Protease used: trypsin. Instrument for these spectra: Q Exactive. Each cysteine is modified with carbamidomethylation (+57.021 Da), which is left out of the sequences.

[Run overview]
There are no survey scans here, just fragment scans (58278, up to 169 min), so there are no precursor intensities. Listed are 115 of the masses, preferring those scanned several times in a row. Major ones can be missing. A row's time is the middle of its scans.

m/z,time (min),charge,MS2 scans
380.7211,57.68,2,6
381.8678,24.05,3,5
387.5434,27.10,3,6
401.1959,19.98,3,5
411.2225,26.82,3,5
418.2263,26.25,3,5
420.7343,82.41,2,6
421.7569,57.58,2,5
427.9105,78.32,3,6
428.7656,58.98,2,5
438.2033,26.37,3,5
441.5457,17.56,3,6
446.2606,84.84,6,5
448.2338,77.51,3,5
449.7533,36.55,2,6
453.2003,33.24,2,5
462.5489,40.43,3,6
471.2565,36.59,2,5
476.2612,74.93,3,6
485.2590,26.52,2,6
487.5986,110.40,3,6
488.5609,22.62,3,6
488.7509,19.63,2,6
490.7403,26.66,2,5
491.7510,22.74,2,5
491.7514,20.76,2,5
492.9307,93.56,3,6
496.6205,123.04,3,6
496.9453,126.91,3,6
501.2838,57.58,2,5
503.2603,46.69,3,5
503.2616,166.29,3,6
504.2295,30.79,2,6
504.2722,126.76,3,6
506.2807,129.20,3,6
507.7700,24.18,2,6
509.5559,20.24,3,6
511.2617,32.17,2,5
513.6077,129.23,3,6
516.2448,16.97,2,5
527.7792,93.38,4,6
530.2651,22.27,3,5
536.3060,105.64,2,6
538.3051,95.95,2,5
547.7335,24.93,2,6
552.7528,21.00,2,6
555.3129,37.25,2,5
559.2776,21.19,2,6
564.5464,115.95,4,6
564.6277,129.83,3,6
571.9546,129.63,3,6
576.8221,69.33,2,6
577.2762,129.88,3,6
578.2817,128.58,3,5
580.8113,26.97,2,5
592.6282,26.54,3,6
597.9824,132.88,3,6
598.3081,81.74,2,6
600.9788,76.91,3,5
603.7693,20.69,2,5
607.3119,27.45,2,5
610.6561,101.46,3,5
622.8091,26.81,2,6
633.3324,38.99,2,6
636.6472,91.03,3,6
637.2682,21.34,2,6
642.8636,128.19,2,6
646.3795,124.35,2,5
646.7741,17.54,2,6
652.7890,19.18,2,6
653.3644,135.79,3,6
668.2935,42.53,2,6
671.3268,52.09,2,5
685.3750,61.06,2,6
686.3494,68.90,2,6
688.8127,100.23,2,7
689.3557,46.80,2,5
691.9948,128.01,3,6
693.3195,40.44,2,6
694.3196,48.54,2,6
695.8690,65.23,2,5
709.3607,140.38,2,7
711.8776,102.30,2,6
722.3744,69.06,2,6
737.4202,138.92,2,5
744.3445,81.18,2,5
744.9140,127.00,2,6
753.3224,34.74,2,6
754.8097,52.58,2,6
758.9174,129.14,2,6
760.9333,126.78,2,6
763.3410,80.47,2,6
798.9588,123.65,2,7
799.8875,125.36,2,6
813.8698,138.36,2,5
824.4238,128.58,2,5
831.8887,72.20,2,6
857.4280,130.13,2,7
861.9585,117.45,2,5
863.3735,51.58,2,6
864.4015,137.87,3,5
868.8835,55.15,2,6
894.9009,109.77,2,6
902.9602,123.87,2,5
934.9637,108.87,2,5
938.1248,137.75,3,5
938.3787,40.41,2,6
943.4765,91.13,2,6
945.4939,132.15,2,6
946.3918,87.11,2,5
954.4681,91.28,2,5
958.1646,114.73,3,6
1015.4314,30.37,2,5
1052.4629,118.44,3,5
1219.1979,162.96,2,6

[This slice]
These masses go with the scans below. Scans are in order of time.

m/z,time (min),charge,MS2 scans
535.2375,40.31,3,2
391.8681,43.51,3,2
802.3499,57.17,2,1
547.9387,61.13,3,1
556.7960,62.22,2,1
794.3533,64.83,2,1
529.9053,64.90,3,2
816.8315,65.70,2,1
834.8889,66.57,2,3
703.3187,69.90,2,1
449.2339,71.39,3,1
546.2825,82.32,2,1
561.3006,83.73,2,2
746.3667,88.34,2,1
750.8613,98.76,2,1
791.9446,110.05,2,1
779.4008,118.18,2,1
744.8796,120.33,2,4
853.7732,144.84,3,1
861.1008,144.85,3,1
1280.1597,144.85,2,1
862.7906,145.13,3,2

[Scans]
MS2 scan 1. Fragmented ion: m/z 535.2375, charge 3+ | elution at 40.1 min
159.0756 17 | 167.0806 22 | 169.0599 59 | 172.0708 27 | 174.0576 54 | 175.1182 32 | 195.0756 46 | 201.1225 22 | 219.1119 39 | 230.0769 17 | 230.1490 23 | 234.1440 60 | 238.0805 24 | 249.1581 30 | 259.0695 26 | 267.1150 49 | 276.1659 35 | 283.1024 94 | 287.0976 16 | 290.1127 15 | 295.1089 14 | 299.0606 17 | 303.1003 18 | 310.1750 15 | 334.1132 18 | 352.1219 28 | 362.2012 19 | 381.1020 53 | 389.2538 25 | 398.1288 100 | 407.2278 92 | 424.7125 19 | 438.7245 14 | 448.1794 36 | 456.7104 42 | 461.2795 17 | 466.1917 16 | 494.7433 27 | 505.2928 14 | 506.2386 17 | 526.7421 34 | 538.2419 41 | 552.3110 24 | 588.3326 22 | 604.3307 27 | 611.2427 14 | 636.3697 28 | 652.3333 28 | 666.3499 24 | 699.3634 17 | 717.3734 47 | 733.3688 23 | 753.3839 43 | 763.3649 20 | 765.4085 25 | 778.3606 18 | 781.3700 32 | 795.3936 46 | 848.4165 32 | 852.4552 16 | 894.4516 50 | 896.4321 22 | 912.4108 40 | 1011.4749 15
Ions assigned: 234.1440: y(2) +SK; 505.2928: y(4) +K[Methyl]E; 652.3333: y(5) +M[Oxidation]; 781.3700: y(6) +E; 912.4108: y(7) +M; 456.7104: y(7)^2; 538.2419: y(8)^2 +Y; 588.3326: y(5)-64; 717.3734: y(6)-64; 763.3649: y(6)-18; 848.4165: y(7)-64; 424.7125: y(7)-64^2; 1011.4749: y(8)-64; 506.2386: y(8)-64^2; 169.0599: b(2)-18; 283.1024: b(3)-18; 398.1288: b(4)-18; 159.0756: a(2); 287.0976: GND internal
Candidate peptides: {"EGNDLYMEM[Oxidation]K[Methyl]ESK": "45%", "EGNDLYMEM[Oxidation]KE[Methyl]SK": "45%"}
The peaks do not settle the modification site.

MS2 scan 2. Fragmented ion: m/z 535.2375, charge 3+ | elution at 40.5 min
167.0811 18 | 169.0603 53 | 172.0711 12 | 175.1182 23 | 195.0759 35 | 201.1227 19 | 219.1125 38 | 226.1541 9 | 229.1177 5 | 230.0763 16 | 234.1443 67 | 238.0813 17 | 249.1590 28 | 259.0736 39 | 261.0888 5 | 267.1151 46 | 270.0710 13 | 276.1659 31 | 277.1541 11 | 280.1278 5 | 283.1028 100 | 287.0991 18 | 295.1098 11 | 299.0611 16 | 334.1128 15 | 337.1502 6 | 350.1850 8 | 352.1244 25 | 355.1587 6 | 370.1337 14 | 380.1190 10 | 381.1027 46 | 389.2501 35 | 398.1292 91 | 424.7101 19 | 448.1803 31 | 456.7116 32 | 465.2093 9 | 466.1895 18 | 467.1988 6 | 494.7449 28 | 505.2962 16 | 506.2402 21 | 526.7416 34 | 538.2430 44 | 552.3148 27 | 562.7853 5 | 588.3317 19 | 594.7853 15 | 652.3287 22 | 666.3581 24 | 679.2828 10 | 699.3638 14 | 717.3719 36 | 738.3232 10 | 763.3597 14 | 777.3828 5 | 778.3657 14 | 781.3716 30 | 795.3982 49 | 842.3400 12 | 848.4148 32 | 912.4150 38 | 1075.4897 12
Ions assigned: 234.1443: y(2) +SK; 505.2962: y(4) +K[Methyl]E; 652.3287: y(5) +M[Oxidation]; 781.3716: y(6) +E; 912.4150: y(7) +M; 456.7116: y(7)^2; 538.2430: y(8)^2 +Y; 594.7853: y(9)^2 +L; 588.3317: y(5)-64; 717.3719: y(6)-64; 763.3597: y(6)-18; 848.4148: y(7)-64; 424.7101: y(7)-64^2; 506.2402: y(8)-64^2; 562.7853: y(9)-64^2; 169.0603: b(2)-18; 283.1028: b(3)-18; 398.1292: b(4)-18; 287.0991: GND internal
Candidate peptides: {"EGNDLYMEM[Oxidation]K[Methyl]ESK": "45%", "EGNDLYMEM[Oxidation]KE[Methyl]SK": "45%"}
The peaks do not settle the modification site.

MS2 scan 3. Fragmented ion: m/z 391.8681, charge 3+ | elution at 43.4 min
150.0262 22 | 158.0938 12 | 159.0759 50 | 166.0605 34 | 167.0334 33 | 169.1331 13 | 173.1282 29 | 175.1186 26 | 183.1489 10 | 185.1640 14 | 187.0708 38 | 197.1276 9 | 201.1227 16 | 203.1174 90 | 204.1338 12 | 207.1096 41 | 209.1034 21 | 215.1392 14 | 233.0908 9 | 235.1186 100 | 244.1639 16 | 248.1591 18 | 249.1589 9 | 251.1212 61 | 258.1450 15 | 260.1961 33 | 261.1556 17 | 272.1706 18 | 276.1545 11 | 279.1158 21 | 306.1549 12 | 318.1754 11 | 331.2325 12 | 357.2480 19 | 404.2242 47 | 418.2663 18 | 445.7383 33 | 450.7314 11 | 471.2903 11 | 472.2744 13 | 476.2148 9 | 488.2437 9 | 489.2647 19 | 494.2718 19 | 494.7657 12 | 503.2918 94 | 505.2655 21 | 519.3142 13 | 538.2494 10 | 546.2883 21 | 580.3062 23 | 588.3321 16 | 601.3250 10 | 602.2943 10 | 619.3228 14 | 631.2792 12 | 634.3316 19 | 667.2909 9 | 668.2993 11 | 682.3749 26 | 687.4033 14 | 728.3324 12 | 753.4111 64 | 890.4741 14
Ions assigned: 260.1961: y(2) +LK; 331.2325: y(3) +A; 418.2663: y(4) +S; 519.3142: y(5) +T; 682.3749: y(6) +Y; 753.4111: y(7) +A; 890.4741: y(8) +H; 445.7383: y(8)^2; 187.0708: b(2) +AD; 201.1227: y(4)-17^2; 159.0759: a(2); 306.1549: PHA internal
Candidate peptides: {"ADPHAYTSALK": "99%"}

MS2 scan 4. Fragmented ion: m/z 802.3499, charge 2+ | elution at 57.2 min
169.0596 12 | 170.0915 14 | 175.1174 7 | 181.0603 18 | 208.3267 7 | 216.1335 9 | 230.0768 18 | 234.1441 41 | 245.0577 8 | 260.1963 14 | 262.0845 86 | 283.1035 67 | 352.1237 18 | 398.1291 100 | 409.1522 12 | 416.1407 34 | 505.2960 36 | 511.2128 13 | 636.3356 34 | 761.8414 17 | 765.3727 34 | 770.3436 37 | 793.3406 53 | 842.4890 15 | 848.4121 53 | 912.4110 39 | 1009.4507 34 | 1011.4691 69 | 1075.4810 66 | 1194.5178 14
Ions assigned: 234.1441: y(2) +SK; 505.2960: y(4) +K[Methyl]E; 636.3356: y(5) +M; 765.3727: y(6) +E; 912.4110: y(7) +M[Oxidation]; 1075.4810: y(8) +Y; 416.1407: b(4); 216.1335: y(2)-18; 848.4121: y(7)-64; 169.0596: b(2)-18; 283.1035: b(3)-18; 398.1291: b(4)-18; 511.2128: b(5)-18; 793.3406: prec-18^2; 230.0768: ND internal
Candidate peptides: {"EGNDLYM[Oxidation]EMK[Methyl]ESK": "45%", "EGNDLYM[Oxidation]EMKE[Methyl]SK": "45%"}
The peaks do not settle the modification site.

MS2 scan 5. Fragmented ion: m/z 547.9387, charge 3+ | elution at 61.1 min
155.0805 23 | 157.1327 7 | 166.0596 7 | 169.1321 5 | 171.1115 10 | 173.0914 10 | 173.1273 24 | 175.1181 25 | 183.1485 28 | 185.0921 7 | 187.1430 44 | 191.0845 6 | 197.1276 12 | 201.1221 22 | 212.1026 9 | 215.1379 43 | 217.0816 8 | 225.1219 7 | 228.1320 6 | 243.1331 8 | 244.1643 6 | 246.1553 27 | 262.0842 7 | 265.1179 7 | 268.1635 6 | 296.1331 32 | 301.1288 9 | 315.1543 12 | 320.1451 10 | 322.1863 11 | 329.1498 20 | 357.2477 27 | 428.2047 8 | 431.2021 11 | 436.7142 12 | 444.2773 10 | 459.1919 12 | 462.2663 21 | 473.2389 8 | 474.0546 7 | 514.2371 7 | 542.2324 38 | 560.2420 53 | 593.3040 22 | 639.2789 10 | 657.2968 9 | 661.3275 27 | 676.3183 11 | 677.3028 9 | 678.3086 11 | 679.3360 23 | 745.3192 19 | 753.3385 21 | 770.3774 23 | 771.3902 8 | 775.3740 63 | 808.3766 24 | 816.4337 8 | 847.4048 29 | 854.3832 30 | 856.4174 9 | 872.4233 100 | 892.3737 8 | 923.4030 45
Ions assigned: 357.2477: y(3) +PLK; 444.2773: y(4) +S; 661.3275: y(6) +GC; 775.3740: y(7) +N; 872.4233: y(8) +P; 436.7142: y(8)^2; 296.1331: b(3) +TGH; 459.1919: b(4) +Y; 560.2420: b(5) +T; 657.2968: b(6) +P; 329.1498: b(6)^2; 770.3774: b(7) +I; 428.2047: y(8)-17^2; 542.2324: b(5)-18; 639.2789: b(6)-18; 320.1451: b(6)-18^2; 431.2021: a(4)
Candidate peptides: {"TGHYTPIPNGCSPLK": "99%"}

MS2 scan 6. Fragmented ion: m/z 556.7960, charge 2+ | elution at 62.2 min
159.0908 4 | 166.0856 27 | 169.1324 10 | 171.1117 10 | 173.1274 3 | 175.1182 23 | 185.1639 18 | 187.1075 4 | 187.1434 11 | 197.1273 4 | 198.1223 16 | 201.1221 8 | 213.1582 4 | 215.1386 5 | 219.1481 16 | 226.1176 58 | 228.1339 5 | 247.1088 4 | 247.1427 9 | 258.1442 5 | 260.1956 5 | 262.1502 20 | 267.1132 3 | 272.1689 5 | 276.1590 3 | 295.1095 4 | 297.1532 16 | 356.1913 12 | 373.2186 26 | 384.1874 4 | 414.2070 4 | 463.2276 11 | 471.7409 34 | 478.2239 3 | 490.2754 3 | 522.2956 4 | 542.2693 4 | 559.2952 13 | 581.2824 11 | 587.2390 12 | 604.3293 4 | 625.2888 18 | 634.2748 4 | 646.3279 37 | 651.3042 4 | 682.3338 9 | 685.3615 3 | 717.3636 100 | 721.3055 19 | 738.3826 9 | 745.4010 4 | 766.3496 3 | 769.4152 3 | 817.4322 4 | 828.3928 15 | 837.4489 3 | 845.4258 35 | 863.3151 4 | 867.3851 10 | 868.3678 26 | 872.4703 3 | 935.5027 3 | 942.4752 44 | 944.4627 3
Ions assigned: 175.1182: y(1) +R; 373.2186: y(3) +PT; 559.2952: y(4) +W; 646.3279: y(5) +S; 717.3636: y(6) +A; 845.4258: y(7) +Q; 942.4752: y(8) +P; 471.7409: y(8)^2; 171.1117: b(2) +AV; 356.1913: y(3)-17; 542.2693: y(4)-17; 828.3928: y(7)-17; 414.2070: y(7)-18^2; 463.2276: y(8)-17^2; 169.1324: VP-28 internal; 197.1273: VP internal; 198.1223: PQ-28 internal; 226.1176: PQ internal; 297.1532: PQA internal; 384.1874: PQAS internal; 159.0908: imm(W)
Candidate peptides: {"AVPQASWPTR": "99%"}

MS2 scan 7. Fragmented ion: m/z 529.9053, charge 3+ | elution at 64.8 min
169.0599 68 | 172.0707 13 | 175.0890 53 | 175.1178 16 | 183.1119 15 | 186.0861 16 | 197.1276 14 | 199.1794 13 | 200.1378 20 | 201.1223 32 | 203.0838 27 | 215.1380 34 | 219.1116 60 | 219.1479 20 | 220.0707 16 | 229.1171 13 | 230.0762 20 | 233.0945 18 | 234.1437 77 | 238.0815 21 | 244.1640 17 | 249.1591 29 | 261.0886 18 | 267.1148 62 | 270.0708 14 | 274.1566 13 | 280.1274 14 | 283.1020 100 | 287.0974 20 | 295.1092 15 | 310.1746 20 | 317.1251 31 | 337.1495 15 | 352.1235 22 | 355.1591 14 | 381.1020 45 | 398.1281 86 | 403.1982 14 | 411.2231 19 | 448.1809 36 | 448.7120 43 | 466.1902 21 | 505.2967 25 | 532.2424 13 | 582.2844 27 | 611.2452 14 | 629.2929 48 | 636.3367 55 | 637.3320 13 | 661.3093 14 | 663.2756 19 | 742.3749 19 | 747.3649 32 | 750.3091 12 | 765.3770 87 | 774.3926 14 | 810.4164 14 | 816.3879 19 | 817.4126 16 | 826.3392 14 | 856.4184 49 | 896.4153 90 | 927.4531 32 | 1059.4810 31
Ions assigned: 234.1437: y(2) +SK; 505.2967: y(4) +K[Methyl]E; 636.3367: y(5) +M; 765.3770: y(6) +E; 896.4153: y(7) +M; 448.7120: y(7)^2; 1059.4810: y(8) +Y; 747.3649: y(6)-18; 169.0599: b(2)-18; 283.1020: b(3)-18; 398.1281: b(4)-18; 287.0974: GND internal; 403.1982: EMK[Methyl] internal; 532.2424: EMK[Methyl]E internal
Candidate peptides: {"EGNDLYMEMK[Methyl]ESK": "45%", "EGNDLYMEMKE[Methyl]SK": "45%"}
The peaks do not settle the modification site.

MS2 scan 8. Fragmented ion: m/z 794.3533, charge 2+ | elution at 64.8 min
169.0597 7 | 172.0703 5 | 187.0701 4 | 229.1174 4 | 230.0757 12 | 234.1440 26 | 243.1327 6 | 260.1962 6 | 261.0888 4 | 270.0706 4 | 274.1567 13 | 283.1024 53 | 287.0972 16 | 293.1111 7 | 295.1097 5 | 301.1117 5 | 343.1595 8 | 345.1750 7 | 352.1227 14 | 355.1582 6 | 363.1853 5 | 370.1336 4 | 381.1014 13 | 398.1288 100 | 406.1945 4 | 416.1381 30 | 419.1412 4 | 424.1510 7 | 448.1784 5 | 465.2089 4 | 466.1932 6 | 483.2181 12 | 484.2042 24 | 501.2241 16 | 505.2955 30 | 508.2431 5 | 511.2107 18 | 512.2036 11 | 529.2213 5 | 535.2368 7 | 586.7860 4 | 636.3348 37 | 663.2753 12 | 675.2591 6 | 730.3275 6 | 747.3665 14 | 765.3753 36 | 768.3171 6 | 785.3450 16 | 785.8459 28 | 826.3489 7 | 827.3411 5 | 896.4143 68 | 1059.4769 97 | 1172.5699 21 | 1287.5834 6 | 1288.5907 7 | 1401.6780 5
Ions assigned: 234.1440: y(2) +SK; 363.1853: y(3) +E; 505.2955: y(4) +K[Methyl]; 636.3348: y(5) +M; 765.3753: y(6) +E; 896.4143: y(7) +M; 1059.4769: y(8) +Y; 1172.5699: y(9) +L; 586.7860: y(9)^2; 1287.5834: y(10) +D; 187.0701: b(2) +EG; 301.1117: b(3) +N; 416.1381: b(4) +D; 529.2213: b(5) +L; 345.1750: y(3)-18; 747.3665: y(6)-18; 169.0597: b(2)-18; 283.1024: b(3)-18; 398.1288: b(4)-18; 511.2107: b(5)-18; 675.2591: b(6)-17; 501.2241: a(5); 785.3450: prec-18^2; 172.0703: GN internal; 229.1174: DL internal; 230.0757: ND internal; 261.0888: ME internal; 274.1567: MK[Methyl] internal; 287.0972: GND internal; 295.1097: YM internal; 343.1595: NDL internal; 424.1510: YME internal; 785.8459: prec-18^2+i; 1288.5907: y(10)+i
Candidate peptides: {"EGNDLYMEMK[Methyl]ESK": "90%"}

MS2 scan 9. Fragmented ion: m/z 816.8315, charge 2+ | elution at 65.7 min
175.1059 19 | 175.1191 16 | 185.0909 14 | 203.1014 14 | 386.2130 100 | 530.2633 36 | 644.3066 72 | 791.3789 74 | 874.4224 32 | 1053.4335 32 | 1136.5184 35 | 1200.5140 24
Ions assigned: 175.1191: y(1) +R; 386.2130: y(3) +PN; 530.2633: y(5) +GS; 644.3066: y(6) +N; 791.3789: y(7) +F; 1053.4335: y(9) +DM[Oxidation]; 1200.5140: y(10) +F; 203.1014: b(2) +TT; 185.0909: b(2)-18; 175.1059: a(2)
Candidate peptides: {"TTDDFDM[Oxidation]FNGSPNR": "99%"}

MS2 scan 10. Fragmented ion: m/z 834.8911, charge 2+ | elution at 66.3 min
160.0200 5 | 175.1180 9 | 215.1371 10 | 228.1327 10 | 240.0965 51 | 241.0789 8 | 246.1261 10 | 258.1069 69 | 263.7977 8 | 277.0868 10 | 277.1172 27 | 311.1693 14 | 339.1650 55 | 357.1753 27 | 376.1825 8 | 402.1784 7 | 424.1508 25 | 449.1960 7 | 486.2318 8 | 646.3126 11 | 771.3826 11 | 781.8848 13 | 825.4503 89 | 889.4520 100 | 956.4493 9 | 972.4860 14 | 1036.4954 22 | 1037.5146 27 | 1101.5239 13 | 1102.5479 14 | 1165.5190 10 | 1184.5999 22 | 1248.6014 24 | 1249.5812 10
Ions assigned: nothing assigned
Candidate peptides: unassigned

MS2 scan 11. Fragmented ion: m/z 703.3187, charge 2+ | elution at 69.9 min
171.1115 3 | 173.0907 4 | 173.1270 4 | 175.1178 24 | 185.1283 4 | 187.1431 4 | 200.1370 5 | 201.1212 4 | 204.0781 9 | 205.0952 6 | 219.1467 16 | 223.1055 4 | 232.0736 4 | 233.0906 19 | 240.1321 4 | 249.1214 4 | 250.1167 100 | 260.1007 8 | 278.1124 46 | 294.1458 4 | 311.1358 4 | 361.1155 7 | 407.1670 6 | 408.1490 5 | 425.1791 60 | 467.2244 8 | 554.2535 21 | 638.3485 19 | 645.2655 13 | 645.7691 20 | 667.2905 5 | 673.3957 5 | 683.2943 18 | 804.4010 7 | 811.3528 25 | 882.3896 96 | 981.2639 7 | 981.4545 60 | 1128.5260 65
Ions assigned: 175.1178: y(1) +R; 467.2244: y(3) +YE; 554.2535: y(4) +S; 683.2943: y(5) +E; 811.3528: y(6) +Q; 882.3896: y(7) +A; 981.4545: y(8) +V; 1128.5260: y(9) +F; 278.1124: b(2) +NY; 425.1791: b(3) +F; 260.1007: b(2)-18; 407.1670: b(3)-18; 408.1490: b(3)-17; 250.1167: a(2); 171.1115: VA internal; 311.1358: YF internal
Candidate peptides: {"NYFVAQESYER": "90%"}

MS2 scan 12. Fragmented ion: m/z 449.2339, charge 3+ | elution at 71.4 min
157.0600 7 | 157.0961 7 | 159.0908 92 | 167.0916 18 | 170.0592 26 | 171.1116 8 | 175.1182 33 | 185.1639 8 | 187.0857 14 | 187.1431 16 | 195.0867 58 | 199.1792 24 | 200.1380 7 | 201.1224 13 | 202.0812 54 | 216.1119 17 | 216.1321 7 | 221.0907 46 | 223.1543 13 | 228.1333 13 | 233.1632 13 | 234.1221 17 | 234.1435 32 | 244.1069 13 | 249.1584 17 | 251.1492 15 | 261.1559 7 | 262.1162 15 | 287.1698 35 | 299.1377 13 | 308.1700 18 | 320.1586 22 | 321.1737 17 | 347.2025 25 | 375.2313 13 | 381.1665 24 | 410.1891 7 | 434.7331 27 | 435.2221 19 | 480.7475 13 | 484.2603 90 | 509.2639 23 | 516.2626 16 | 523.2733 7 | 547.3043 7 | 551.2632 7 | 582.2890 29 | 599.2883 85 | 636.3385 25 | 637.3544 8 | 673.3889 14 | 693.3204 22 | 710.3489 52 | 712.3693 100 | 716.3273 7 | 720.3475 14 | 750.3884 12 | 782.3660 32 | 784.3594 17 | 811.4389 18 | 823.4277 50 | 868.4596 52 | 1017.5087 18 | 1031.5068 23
Ions assigned: 175.1182: y(1) +R; 347.2025: y(3) +TA; 484.2603: y(4) +H; 599.2883: y(5) +D; 712.3693: y(6) +I; 811.4389: y(7) +V; 868.4596: y(8) +G; 434.7331: y(8)^2; 516.2626: y(9)^2 +Y; 202.0812: b(3) +SGG; 234.1221: y(4)-17^2; 228.1333: GGI internal; 320.1586: YGV internal
Candidate peptides: {"SGGIYGVIDHTAR": "99%"}

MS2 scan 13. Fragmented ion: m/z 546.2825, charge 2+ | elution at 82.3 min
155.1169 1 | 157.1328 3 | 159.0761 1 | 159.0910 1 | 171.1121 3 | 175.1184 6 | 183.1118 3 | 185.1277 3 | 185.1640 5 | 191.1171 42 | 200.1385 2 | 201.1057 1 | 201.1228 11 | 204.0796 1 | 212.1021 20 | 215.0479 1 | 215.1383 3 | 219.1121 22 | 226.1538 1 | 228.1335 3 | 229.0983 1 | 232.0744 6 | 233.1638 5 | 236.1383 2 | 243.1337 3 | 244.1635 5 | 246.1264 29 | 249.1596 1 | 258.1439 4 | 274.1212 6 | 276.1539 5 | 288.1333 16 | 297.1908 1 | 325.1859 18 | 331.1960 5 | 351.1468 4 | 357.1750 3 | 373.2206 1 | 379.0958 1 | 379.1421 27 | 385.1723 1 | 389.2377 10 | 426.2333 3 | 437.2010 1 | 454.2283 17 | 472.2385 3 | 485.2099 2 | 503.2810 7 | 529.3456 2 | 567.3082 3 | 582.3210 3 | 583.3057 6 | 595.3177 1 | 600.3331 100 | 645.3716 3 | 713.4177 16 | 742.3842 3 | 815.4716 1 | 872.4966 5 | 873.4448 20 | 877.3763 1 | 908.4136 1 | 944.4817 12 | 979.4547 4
Ions assigned: 276.1539: y(2) +EK; 389.2377: y(3) +L; 503.2810: y(4) +N; 600.3331: y(5) +P; 713.4177: y(6) +L; 873.4448: y(7) +C; 944.4817: y(8) +A; 219.1121: b(2) +FA; 379.1421: b(3) +C; 258.1439: y(2)-18; 582.3210: y(5)-18; 583.3057: y(5)-17; 191.1171: a(2); 351.1468: a(3); 200.1385: NL-28 internal; 204.0796: AC-28 internal; 212.1021: PN internal; 215.1383: LE-28 internal; 228.1335: NL internal; 232.0744: AC internal; 243.1337: LE internal; 246.1264: CL-28 internal; 274.1212: CL internal; 325.1859: LPN internal; 357.1750: NLE internal; 454.2283: PNLE internal
Candidate peptides: {"FACLPNLEK": "50%", "FACIPNLEK": "50%"}
The sequence fits with Ile and with Leu.

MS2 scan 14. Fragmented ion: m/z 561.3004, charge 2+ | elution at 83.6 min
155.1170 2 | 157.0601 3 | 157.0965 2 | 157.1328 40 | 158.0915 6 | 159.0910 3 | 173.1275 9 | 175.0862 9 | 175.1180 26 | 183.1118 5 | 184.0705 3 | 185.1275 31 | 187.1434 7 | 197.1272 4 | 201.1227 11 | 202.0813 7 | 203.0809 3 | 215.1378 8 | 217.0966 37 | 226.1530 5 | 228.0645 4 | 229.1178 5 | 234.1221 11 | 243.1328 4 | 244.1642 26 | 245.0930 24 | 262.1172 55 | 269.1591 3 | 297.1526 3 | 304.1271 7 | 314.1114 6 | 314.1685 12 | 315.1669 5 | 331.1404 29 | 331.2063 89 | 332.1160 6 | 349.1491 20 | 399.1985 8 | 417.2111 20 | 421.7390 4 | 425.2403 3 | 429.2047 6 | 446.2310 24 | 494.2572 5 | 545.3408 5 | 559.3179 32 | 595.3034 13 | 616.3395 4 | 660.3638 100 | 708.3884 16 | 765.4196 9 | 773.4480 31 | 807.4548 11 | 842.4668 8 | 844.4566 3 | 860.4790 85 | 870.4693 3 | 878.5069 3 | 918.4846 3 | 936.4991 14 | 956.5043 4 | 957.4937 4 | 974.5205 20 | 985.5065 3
Ions assigned: 175.1180: y(1) +R; 331.2063: y(3) +GV; 446.2310: y(4) +D; 559.3179: y(5) +L; 660.3638: y(6) +T; 773.4480: y(7) +L; 860.4790: y(8) +S; 974.5205: y(9) +N; 262.1172: b(2) +FN; 349.1491: b(3) +S; 158.0915: y(1)-17; 429.2047: y(4)-17; 842.4668: y(8)-18; 421.7390: y(8)-18^2; 956.5043: y(9)-18; 957.4937: y(9)-17; 245.0930: b(2)-17; 331.1404: b(3)-18; 234.1221: a(2); 157.0965: GV internal; 173.1275: SL-28 internal; 183.1118: SL-18 internal; 184.0705: NS-18 internal; 187.1434: LT-28 internal; 197.1272: LT-18 internal; 201.1227: SL internal; 202.0813: NS internal; 215.1378: LT internal; 229.1178: LD internal; 297.1526: NSL-18 internal; 315.1669: NSL internal
Candidate peptides: {"FNSLTLDGVR": "99%"}

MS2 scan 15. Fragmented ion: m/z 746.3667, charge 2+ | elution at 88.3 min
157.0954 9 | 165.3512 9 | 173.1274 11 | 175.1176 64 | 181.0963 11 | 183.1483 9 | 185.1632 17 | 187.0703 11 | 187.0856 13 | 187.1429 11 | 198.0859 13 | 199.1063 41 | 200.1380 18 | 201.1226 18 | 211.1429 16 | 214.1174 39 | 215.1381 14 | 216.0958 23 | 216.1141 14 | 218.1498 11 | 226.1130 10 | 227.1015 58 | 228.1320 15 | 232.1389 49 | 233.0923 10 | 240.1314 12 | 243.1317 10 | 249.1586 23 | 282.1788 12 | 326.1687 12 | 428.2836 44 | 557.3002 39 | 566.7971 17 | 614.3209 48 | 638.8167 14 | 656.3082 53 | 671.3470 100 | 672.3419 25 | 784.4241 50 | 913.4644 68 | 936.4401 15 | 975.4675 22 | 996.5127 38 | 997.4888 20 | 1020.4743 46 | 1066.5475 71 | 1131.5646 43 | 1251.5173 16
Ions assigned: 175.1176: y(1) +R; 232.1389: y(2) +G; 557.3002: y(5) +PEV; 614.3209: y(6) +G; 671.3470: y(7) +G; 784.4241: y(8) +L; 913.4644: y(9) +E; 214.1174: b(3) +GGV; 228.1320: LGG internal; 326.1687: PEV internal
Candidate peptides: {"GGVFAM[Oxidation]ELGGPEVGR": "99%"}

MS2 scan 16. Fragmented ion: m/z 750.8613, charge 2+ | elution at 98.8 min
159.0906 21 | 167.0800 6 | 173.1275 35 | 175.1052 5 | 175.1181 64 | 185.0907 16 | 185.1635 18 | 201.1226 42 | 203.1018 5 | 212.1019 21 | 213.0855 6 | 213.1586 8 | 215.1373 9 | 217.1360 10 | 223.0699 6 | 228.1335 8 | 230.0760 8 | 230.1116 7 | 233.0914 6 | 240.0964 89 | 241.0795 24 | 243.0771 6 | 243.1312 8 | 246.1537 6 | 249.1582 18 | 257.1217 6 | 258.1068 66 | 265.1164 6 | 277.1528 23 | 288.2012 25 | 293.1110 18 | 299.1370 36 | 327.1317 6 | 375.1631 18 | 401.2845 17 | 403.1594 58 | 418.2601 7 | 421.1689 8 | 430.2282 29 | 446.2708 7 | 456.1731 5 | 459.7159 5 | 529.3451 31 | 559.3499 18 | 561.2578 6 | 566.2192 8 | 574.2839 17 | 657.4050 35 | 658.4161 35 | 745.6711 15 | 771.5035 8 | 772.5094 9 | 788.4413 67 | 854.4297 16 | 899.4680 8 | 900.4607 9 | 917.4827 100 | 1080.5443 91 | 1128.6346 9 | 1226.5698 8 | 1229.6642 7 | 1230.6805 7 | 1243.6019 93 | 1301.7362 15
Ions assigned: 175.1181: y(1) +R; 288.2012: y(2) +L; 401.2845: y(3) +I; 529.3451: y(4) +Q; 657.4050: y(5) +Q; 788.4413: y(6) +M; 917.4827: y(7) +E; 1080.5443: y(8) +Y; 1243.6019: y(9) +Y; 258.1068: b(2) +EQ; 421.1689: b(3) +Y; 899.4680: y(7)-18; 900.4607: y(7)-17; 1226.5698: y(9)-17; 240.0964: b(2)-18; 241.0795: b(2)-17; 403.1594: b(3)-18; 566.2192: b(4)-18; 230.1116: a(2); 257.1217: QQ internal; 265.1164: YE-28 internal; 293.1110: YE internal; 299.1370: YY-28 internal; 327.1317: YY internal; 456.1731: YYE internal
Candidate peptides: {"EQYYEMQQILR": "99%"}

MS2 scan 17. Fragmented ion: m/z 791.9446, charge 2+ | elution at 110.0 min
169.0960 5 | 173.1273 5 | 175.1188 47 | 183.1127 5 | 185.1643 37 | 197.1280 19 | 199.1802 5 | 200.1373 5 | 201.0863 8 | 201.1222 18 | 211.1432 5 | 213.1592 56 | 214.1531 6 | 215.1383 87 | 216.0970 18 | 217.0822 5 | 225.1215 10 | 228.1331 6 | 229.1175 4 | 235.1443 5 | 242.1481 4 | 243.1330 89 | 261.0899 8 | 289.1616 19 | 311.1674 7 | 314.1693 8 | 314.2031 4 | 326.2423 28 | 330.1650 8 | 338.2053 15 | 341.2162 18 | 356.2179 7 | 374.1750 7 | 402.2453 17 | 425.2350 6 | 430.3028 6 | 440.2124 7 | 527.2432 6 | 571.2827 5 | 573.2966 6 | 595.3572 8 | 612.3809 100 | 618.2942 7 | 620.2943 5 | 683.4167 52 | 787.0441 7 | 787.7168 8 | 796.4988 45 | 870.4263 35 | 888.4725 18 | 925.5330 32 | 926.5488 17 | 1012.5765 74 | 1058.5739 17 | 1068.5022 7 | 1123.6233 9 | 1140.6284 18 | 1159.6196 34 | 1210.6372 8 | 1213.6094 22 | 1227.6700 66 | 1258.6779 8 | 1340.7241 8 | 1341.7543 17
Ions assigned: 175.1188: y(1) +R; 289.1616: y(2) +N; 402.2453: y(3) +L; 612.3809: y(5) +PI; 683.4167: y(6) +A; 796.4988: y(7) +L; 925.5330: y(8) +E; 1012.5765: y(9) +S; 1140.6284: y(10) +Q; 1227.6700: y(11) +S; 243.1330: b(2) +EI; 356.2179: b(3) +I; 595.3572: y(5)-17; 1210.6372: y(11)-17; 225.1215: b(2)-18; 338.2053: b(3)-18; 425.2350: b(4)-18; 215.1383: a(2); 169.0960: AP internal; 173.1273: IS-28 internal; 183.1127: IS-18 internal; 200.1373: LN-28 internal; 201.1222: IS internal; 211.1432: PI internal; 216.0970: SQ internal; 217.0822: SE internal; 228.1331: LN internal; 314.1693: ELA internal; 330.1650: SEL internal; 341.2162: ILN internal
Candidate peptides: {"EIISQSELAPILNR": "99%"}

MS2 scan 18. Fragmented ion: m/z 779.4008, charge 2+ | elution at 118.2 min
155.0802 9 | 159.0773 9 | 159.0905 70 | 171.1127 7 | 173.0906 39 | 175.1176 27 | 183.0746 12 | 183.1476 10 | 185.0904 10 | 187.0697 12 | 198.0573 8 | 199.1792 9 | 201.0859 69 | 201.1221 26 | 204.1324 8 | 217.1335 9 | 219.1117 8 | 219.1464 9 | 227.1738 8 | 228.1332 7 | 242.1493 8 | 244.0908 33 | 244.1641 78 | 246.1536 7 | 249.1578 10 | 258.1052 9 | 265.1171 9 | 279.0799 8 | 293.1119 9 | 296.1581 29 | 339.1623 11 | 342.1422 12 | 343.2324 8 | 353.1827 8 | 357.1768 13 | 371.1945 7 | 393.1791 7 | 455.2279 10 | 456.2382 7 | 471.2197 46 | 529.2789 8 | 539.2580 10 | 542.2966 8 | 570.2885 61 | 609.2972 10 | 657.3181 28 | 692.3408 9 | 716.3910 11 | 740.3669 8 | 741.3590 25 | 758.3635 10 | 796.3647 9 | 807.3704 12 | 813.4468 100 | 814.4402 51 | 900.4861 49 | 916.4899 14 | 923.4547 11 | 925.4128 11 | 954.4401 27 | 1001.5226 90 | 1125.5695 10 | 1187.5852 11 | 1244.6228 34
Ions assigned: 244.1641: y(2) +PK; 343.2324: y(3) +V; 716.3910: y(6) +PFE; 813.4468: y(7) +P; 900.4861: y(8) +S; 1001.5226: y(9) +T; 1244.6228: y(11) +GW; 201.0859: b(2) +EA; 371.1945: b(4) +LG; 183.0746: b(2)-18; 296.1581: b(3)-18; 353.1827: b(4)-18; 539.2580: b(5)-18; 173.0906: a(2); 171.1127: LG internal; 185.0904: SP internal; 242.1493: ALG internal; 471.2197: PPFE internal; 570.2885: PPFEV internal; 159.0905: imm(W)
Candidate peptides: {"EALGWTSPPFEVPK": "99%"}

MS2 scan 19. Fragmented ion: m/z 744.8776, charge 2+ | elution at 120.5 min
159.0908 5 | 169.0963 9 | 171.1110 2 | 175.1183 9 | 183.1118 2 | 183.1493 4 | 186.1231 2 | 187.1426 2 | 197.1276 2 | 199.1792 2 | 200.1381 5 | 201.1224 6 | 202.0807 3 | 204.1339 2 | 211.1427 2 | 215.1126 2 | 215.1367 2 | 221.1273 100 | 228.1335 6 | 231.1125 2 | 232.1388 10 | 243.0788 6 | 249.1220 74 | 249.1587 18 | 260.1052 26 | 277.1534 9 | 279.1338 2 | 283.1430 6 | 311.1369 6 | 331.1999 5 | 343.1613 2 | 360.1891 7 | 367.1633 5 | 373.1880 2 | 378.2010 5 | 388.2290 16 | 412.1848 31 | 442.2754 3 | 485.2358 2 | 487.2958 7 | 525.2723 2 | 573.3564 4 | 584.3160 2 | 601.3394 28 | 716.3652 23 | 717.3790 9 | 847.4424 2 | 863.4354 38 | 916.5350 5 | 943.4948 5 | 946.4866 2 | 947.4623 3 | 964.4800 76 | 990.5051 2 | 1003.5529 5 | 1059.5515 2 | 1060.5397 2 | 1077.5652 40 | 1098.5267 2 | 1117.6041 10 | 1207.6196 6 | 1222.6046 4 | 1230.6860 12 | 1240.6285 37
Ions assigned: 175.1183: y(1) +R; 232.1388: y(2) +G; 388.2290: y(4) +GV; 487.2958: y(5) +V; 601.3394: y(6) +N; 716.3652: y(7) +D; 863.4354: y(8) +F; 964.4800: y(9) +T; 1077.5652: y(10) +L; 1240.6285: y(11) +Y; 249.1220: b(2) +TF; 412.1848: b(3) +Y; 525.2723: b(4) +L; 215.1126: y(2)-17; 584.3160: y(6)-17; 947.4623: y(9)-17; 1059.5515: y(10)-18; 1060.5397: y(10)-17; 231.1125: b(2)-18; 221.1273: a(2); 187.1426: LT-28 internal; 197.1276: LT-18 internal; 215.1367: LT internal; 249.1587: YL-28 internal; 277.1534: YL internal; 283.1430: FY-28 internal; 311.1369: FY internal; 360.1891: YLT-18 internal; 378.2010: YLT internal
Candidate peptides: {"TFYLTFDNVGVGR": "99%"}

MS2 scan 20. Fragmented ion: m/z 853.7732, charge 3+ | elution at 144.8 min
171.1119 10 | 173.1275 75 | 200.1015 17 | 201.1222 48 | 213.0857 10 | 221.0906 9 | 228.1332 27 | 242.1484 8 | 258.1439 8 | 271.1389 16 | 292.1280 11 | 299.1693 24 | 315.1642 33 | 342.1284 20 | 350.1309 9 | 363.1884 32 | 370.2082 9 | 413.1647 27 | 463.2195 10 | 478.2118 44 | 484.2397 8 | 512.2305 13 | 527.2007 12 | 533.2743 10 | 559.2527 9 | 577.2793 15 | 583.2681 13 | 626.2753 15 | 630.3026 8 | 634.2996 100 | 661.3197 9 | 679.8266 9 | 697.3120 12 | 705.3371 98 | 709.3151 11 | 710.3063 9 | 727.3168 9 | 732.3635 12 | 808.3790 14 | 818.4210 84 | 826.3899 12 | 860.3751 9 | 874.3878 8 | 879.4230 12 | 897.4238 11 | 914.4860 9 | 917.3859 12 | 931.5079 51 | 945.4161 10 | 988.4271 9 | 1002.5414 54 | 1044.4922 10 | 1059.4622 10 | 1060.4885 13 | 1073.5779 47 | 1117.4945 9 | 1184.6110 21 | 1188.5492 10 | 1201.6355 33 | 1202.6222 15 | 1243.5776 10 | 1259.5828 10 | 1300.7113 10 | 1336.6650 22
Ions assigned: 363.1884: y(3) +SEK; 478.2118: y(4) +D; 577.2793: y(5) +V; 634.2996: y(6) +G; 705.3371: y(7) +A; 818.4210: y(8) +L; 931.5079: y(9) +I; 1002.5414: y(10) +A; 1073.5779: y(11) +A; 1201.6355: y(12) +Q; 1300.7113: y(13) +V; 201.1222: b(2) +SI; 315.1642: b(3) +N; 727.3168: b(7); 826.3899: b(8) +V; 897.4238: b(9) +A; 1060.4885: b(10) +Y; 1188.5492: b(12) +GA; 1259.5828: b(13) +A; 258.1439: y(2)-18; 914.4860: y(9)-17; 1184.6110: y(12)-17; 709.3151: b(7)-18; 808.3790: b(8)-18; 879.4230: b(9)-18; 173.1275: a(2); 171.1119: AV internal; 200.1015: QA internal; 213.0857: PD internal; 221.0906: YG internal; 228.1332: IN internal; 242.1484: AVA internal; 271.1389: QAA internal; 292.1280: AYG internal; 299.1693: AVQ internal; 342.1284: PDE internal; 370.2082: AAVQ internal; 413.1647: PDEA internal; 512.2305: PDEAV internal; 583.2681: PDEAVA internal
Candidate peptides: {"SINPDEAVAYGAAVQAAILAGVDSEK": "99%"}

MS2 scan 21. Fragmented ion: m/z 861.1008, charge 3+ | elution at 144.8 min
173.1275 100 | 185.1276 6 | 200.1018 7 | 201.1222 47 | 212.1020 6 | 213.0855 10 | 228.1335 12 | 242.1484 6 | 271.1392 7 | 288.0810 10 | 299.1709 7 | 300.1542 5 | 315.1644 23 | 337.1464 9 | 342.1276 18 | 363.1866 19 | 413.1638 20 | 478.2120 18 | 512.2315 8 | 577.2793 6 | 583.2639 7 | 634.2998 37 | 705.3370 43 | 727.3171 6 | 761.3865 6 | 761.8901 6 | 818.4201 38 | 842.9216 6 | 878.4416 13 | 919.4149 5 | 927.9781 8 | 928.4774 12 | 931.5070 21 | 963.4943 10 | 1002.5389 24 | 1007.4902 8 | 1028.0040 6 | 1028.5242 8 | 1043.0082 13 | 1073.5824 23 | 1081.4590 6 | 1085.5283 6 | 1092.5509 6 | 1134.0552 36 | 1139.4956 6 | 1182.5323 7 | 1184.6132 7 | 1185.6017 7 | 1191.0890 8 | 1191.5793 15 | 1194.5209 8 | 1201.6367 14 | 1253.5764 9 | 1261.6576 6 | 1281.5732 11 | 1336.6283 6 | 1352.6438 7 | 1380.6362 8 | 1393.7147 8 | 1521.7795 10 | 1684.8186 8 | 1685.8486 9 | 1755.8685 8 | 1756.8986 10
Ions assigned: nothing assigned
Candidate peptides: unidentified

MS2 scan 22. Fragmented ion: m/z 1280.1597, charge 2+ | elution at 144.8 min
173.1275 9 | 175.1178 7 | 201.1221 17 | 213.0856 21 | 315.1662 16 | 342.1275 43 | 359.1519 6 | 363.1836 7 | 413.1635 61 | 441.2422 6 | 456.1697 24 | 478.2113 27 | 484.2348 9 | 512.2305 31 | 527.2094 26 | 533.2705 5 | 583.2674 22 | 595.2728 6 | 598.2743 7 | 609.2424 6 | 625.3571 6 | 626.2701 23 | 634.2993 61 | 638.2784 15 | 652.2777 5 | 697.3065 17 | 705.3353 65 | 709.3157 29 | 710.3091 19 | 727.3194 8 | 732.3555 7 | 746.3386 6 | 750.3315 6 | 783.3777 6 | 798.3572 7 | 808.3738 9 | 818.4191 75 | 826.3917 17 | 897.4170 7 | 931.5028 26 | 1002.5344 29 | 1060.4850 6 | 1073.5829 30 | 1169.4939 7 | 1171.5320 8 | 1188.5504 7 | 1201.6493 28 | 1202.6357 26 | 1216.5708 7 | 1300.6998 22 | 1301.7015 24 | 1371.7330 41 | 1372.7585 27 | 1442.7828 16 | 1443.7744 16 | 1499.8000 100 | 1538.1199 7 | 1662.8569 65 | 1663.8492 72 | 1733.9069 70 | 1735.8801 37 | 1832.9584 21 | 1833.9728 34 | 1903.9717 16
The same neutral mass as scan 20, in a different charge state and at about the same time. The peaks in common include scan 20's y(6), y(7), y(8), y(9), y(10), y(11), y(12) and y(13).
Ions assigned: 363.1836: y(3) +SEK; 478.2113: y(4) +D; 634.2993: y(6) +GV; 705.3353: y(7) +A; 818.4191: y(8) +L; 931.5028: y(9) +I; 1002.5344: y(10) +A; 1073.5829: y(11) +A; 1201.6493: y(12) +Q; 1300.6998: y(13) +V; 1371.7330: y(14) +A; 1442.7828: y(15) +A; 1499.8000: y(16) +G; 1662.8569: y(17) +Y; 1733.9069: y(18) +A; 1832.9584: y(19) +V; 1903.9717: y(20) +A; 201.1221: b(2) +SI; 315.1662: b(3) +N; 727.3194: b(7); 826.3917: b(8) +V; 897.4170: b(9) +A; 1060.4850: b(10) +Y; 1188.5504: b(12) +GA; 638.2784: b(6)-18; 709.3157: b(7)-18; 808.3738: b(8)-18; 1171.5320: b(12)-17; 173.1275: a(2); 213.0856: PD internal; 342.1275: PDE internal; 359.1519: GVDS internal; 413.1635: PDEA internal; 456.1697: NPDE internal; 512.2305: PDEAV internal; 583.2674: PDEAVA internal; 1301.7015: y(13)+i; 1443.7744: y(15)+i; 1663.8492: y(17)+i; 1833.9728: y(19)+i
Candidate peptides: {"SINPDEAVAYGAAVQAAILAGVDSEK": "90%"}

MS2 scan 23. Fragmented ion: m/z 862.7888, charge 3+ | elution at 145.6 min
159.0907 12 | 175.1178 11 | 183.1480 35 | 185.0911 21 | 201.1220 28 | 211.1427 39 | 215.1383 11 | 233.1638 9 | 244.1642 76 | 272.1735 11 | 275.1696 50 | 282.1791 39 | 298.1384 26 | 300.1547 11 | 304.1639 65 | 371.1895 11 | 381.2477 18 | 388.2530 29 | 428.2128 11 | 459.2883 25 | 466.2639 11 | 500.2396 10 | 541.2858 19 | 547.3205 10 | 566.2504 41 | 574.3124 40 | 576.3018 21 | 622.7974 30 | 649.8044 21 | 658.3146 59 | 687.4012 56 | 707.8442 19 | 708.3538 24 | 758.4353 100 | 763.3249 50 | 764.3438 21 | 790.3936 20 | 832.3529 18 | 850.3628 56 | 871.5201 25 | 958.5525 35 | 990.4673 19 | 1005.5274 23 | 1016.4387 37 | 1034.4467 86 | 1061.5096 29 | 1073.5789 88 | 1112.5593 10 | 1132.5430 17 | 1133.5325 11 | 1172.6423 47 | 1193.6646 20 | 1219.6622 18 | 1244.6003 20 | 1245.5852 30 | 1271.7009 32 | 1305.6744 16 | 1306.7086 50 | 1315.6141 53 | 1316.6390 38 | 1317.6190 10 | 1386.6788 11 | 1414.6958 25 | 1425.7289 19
Ions assigned: 275.1696: y(3) +GAK; 388.2530: y(4) +I; 459.2883: y(5) +A; 574.3124: y(6) +D; 687.4012: y(7) +I; 758.4353: y(8) +A; 871.5201: y(9) +I; 958.5525: y(10) +S; 1073.5789: y(11) +D; 1172.6423: y(12) +V; 1271.7009: y(13) +V; 763.3249: b(6); 850.3628: b(7) +S; 1034.4467: b(9) +PS; 566.2504: b(10)^2 +P; 1244.6003: b(11) +L; 622.7974: b(11)^2; 1315.6141: b(12) +A; 658.3146: b(12)^2; 1414.6958: b(13) +V; 707.8442: b(13)^2; 201.1220: y(2)-17; 832.3529: b(7)-18; 1016.4387: b(9)-18; 649.8044: b(12)-17^2; 183.1480: PL-28 internal; 185.0911: SP internal; 211.1427: PL internal; 282.1791: PLA internal; 300.1547: AID internal; 371.1895: AIDA internal; 381.2477: PLAV internal; 466.2639: PSPLA internal
Candidate peptides: {"RSENFESPSPLAVVDSIAIDAIGAK": "99%"}

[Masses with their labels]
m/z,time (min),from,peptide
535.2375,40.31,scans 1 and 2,EGNDLYMEM[Oxidation]K[Methyl]ESK (site uncertain)
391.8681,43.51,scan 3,ADPHAYTSALK
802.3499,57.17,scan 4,EGNDLYM[Oxidation]EMK[Methyl]ESK (site uncertain)
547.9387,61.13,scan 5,TGHYTPIPNGCSPLK
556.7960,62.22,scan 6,AVPQASWPTR
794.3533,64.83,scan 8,EGNDLYMEMK[Methyl]ESK
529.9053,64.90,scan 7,EGNDLYMEMK[Methyl]ESK (site uncertain)
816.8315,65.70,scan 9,TTDDFDM[Oxidation]FNGSPNR
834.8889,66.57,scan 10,unassigned
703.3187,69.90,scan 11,NYFVAQESYER
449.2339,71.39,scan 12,SGGIYGVIDHTAR
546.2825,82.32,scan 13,FACLPNLEK (I or L uncertain)
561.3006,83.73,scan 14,FNSLTLDGVR
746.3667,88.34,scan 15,GGVFAM[Oxidation]ELGGPEVGR
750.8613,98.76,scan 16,EQYYEMQQILR
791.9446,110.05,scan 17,EIISQSELAPILNR
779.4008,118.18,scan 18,EALGWTSPPFEVPK
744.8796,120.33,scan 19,TFYLTFDNVGVGR
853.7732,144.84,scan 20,SINPDEAVAYGAAVQAAILAGVDSEK
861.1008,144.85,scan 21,unassigned
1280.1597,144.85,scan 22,SINPDEAVAYGAAVQAAILAGVDSEK
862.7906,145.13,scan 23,RSENFESPSPLAVVDSIAIDAIGAK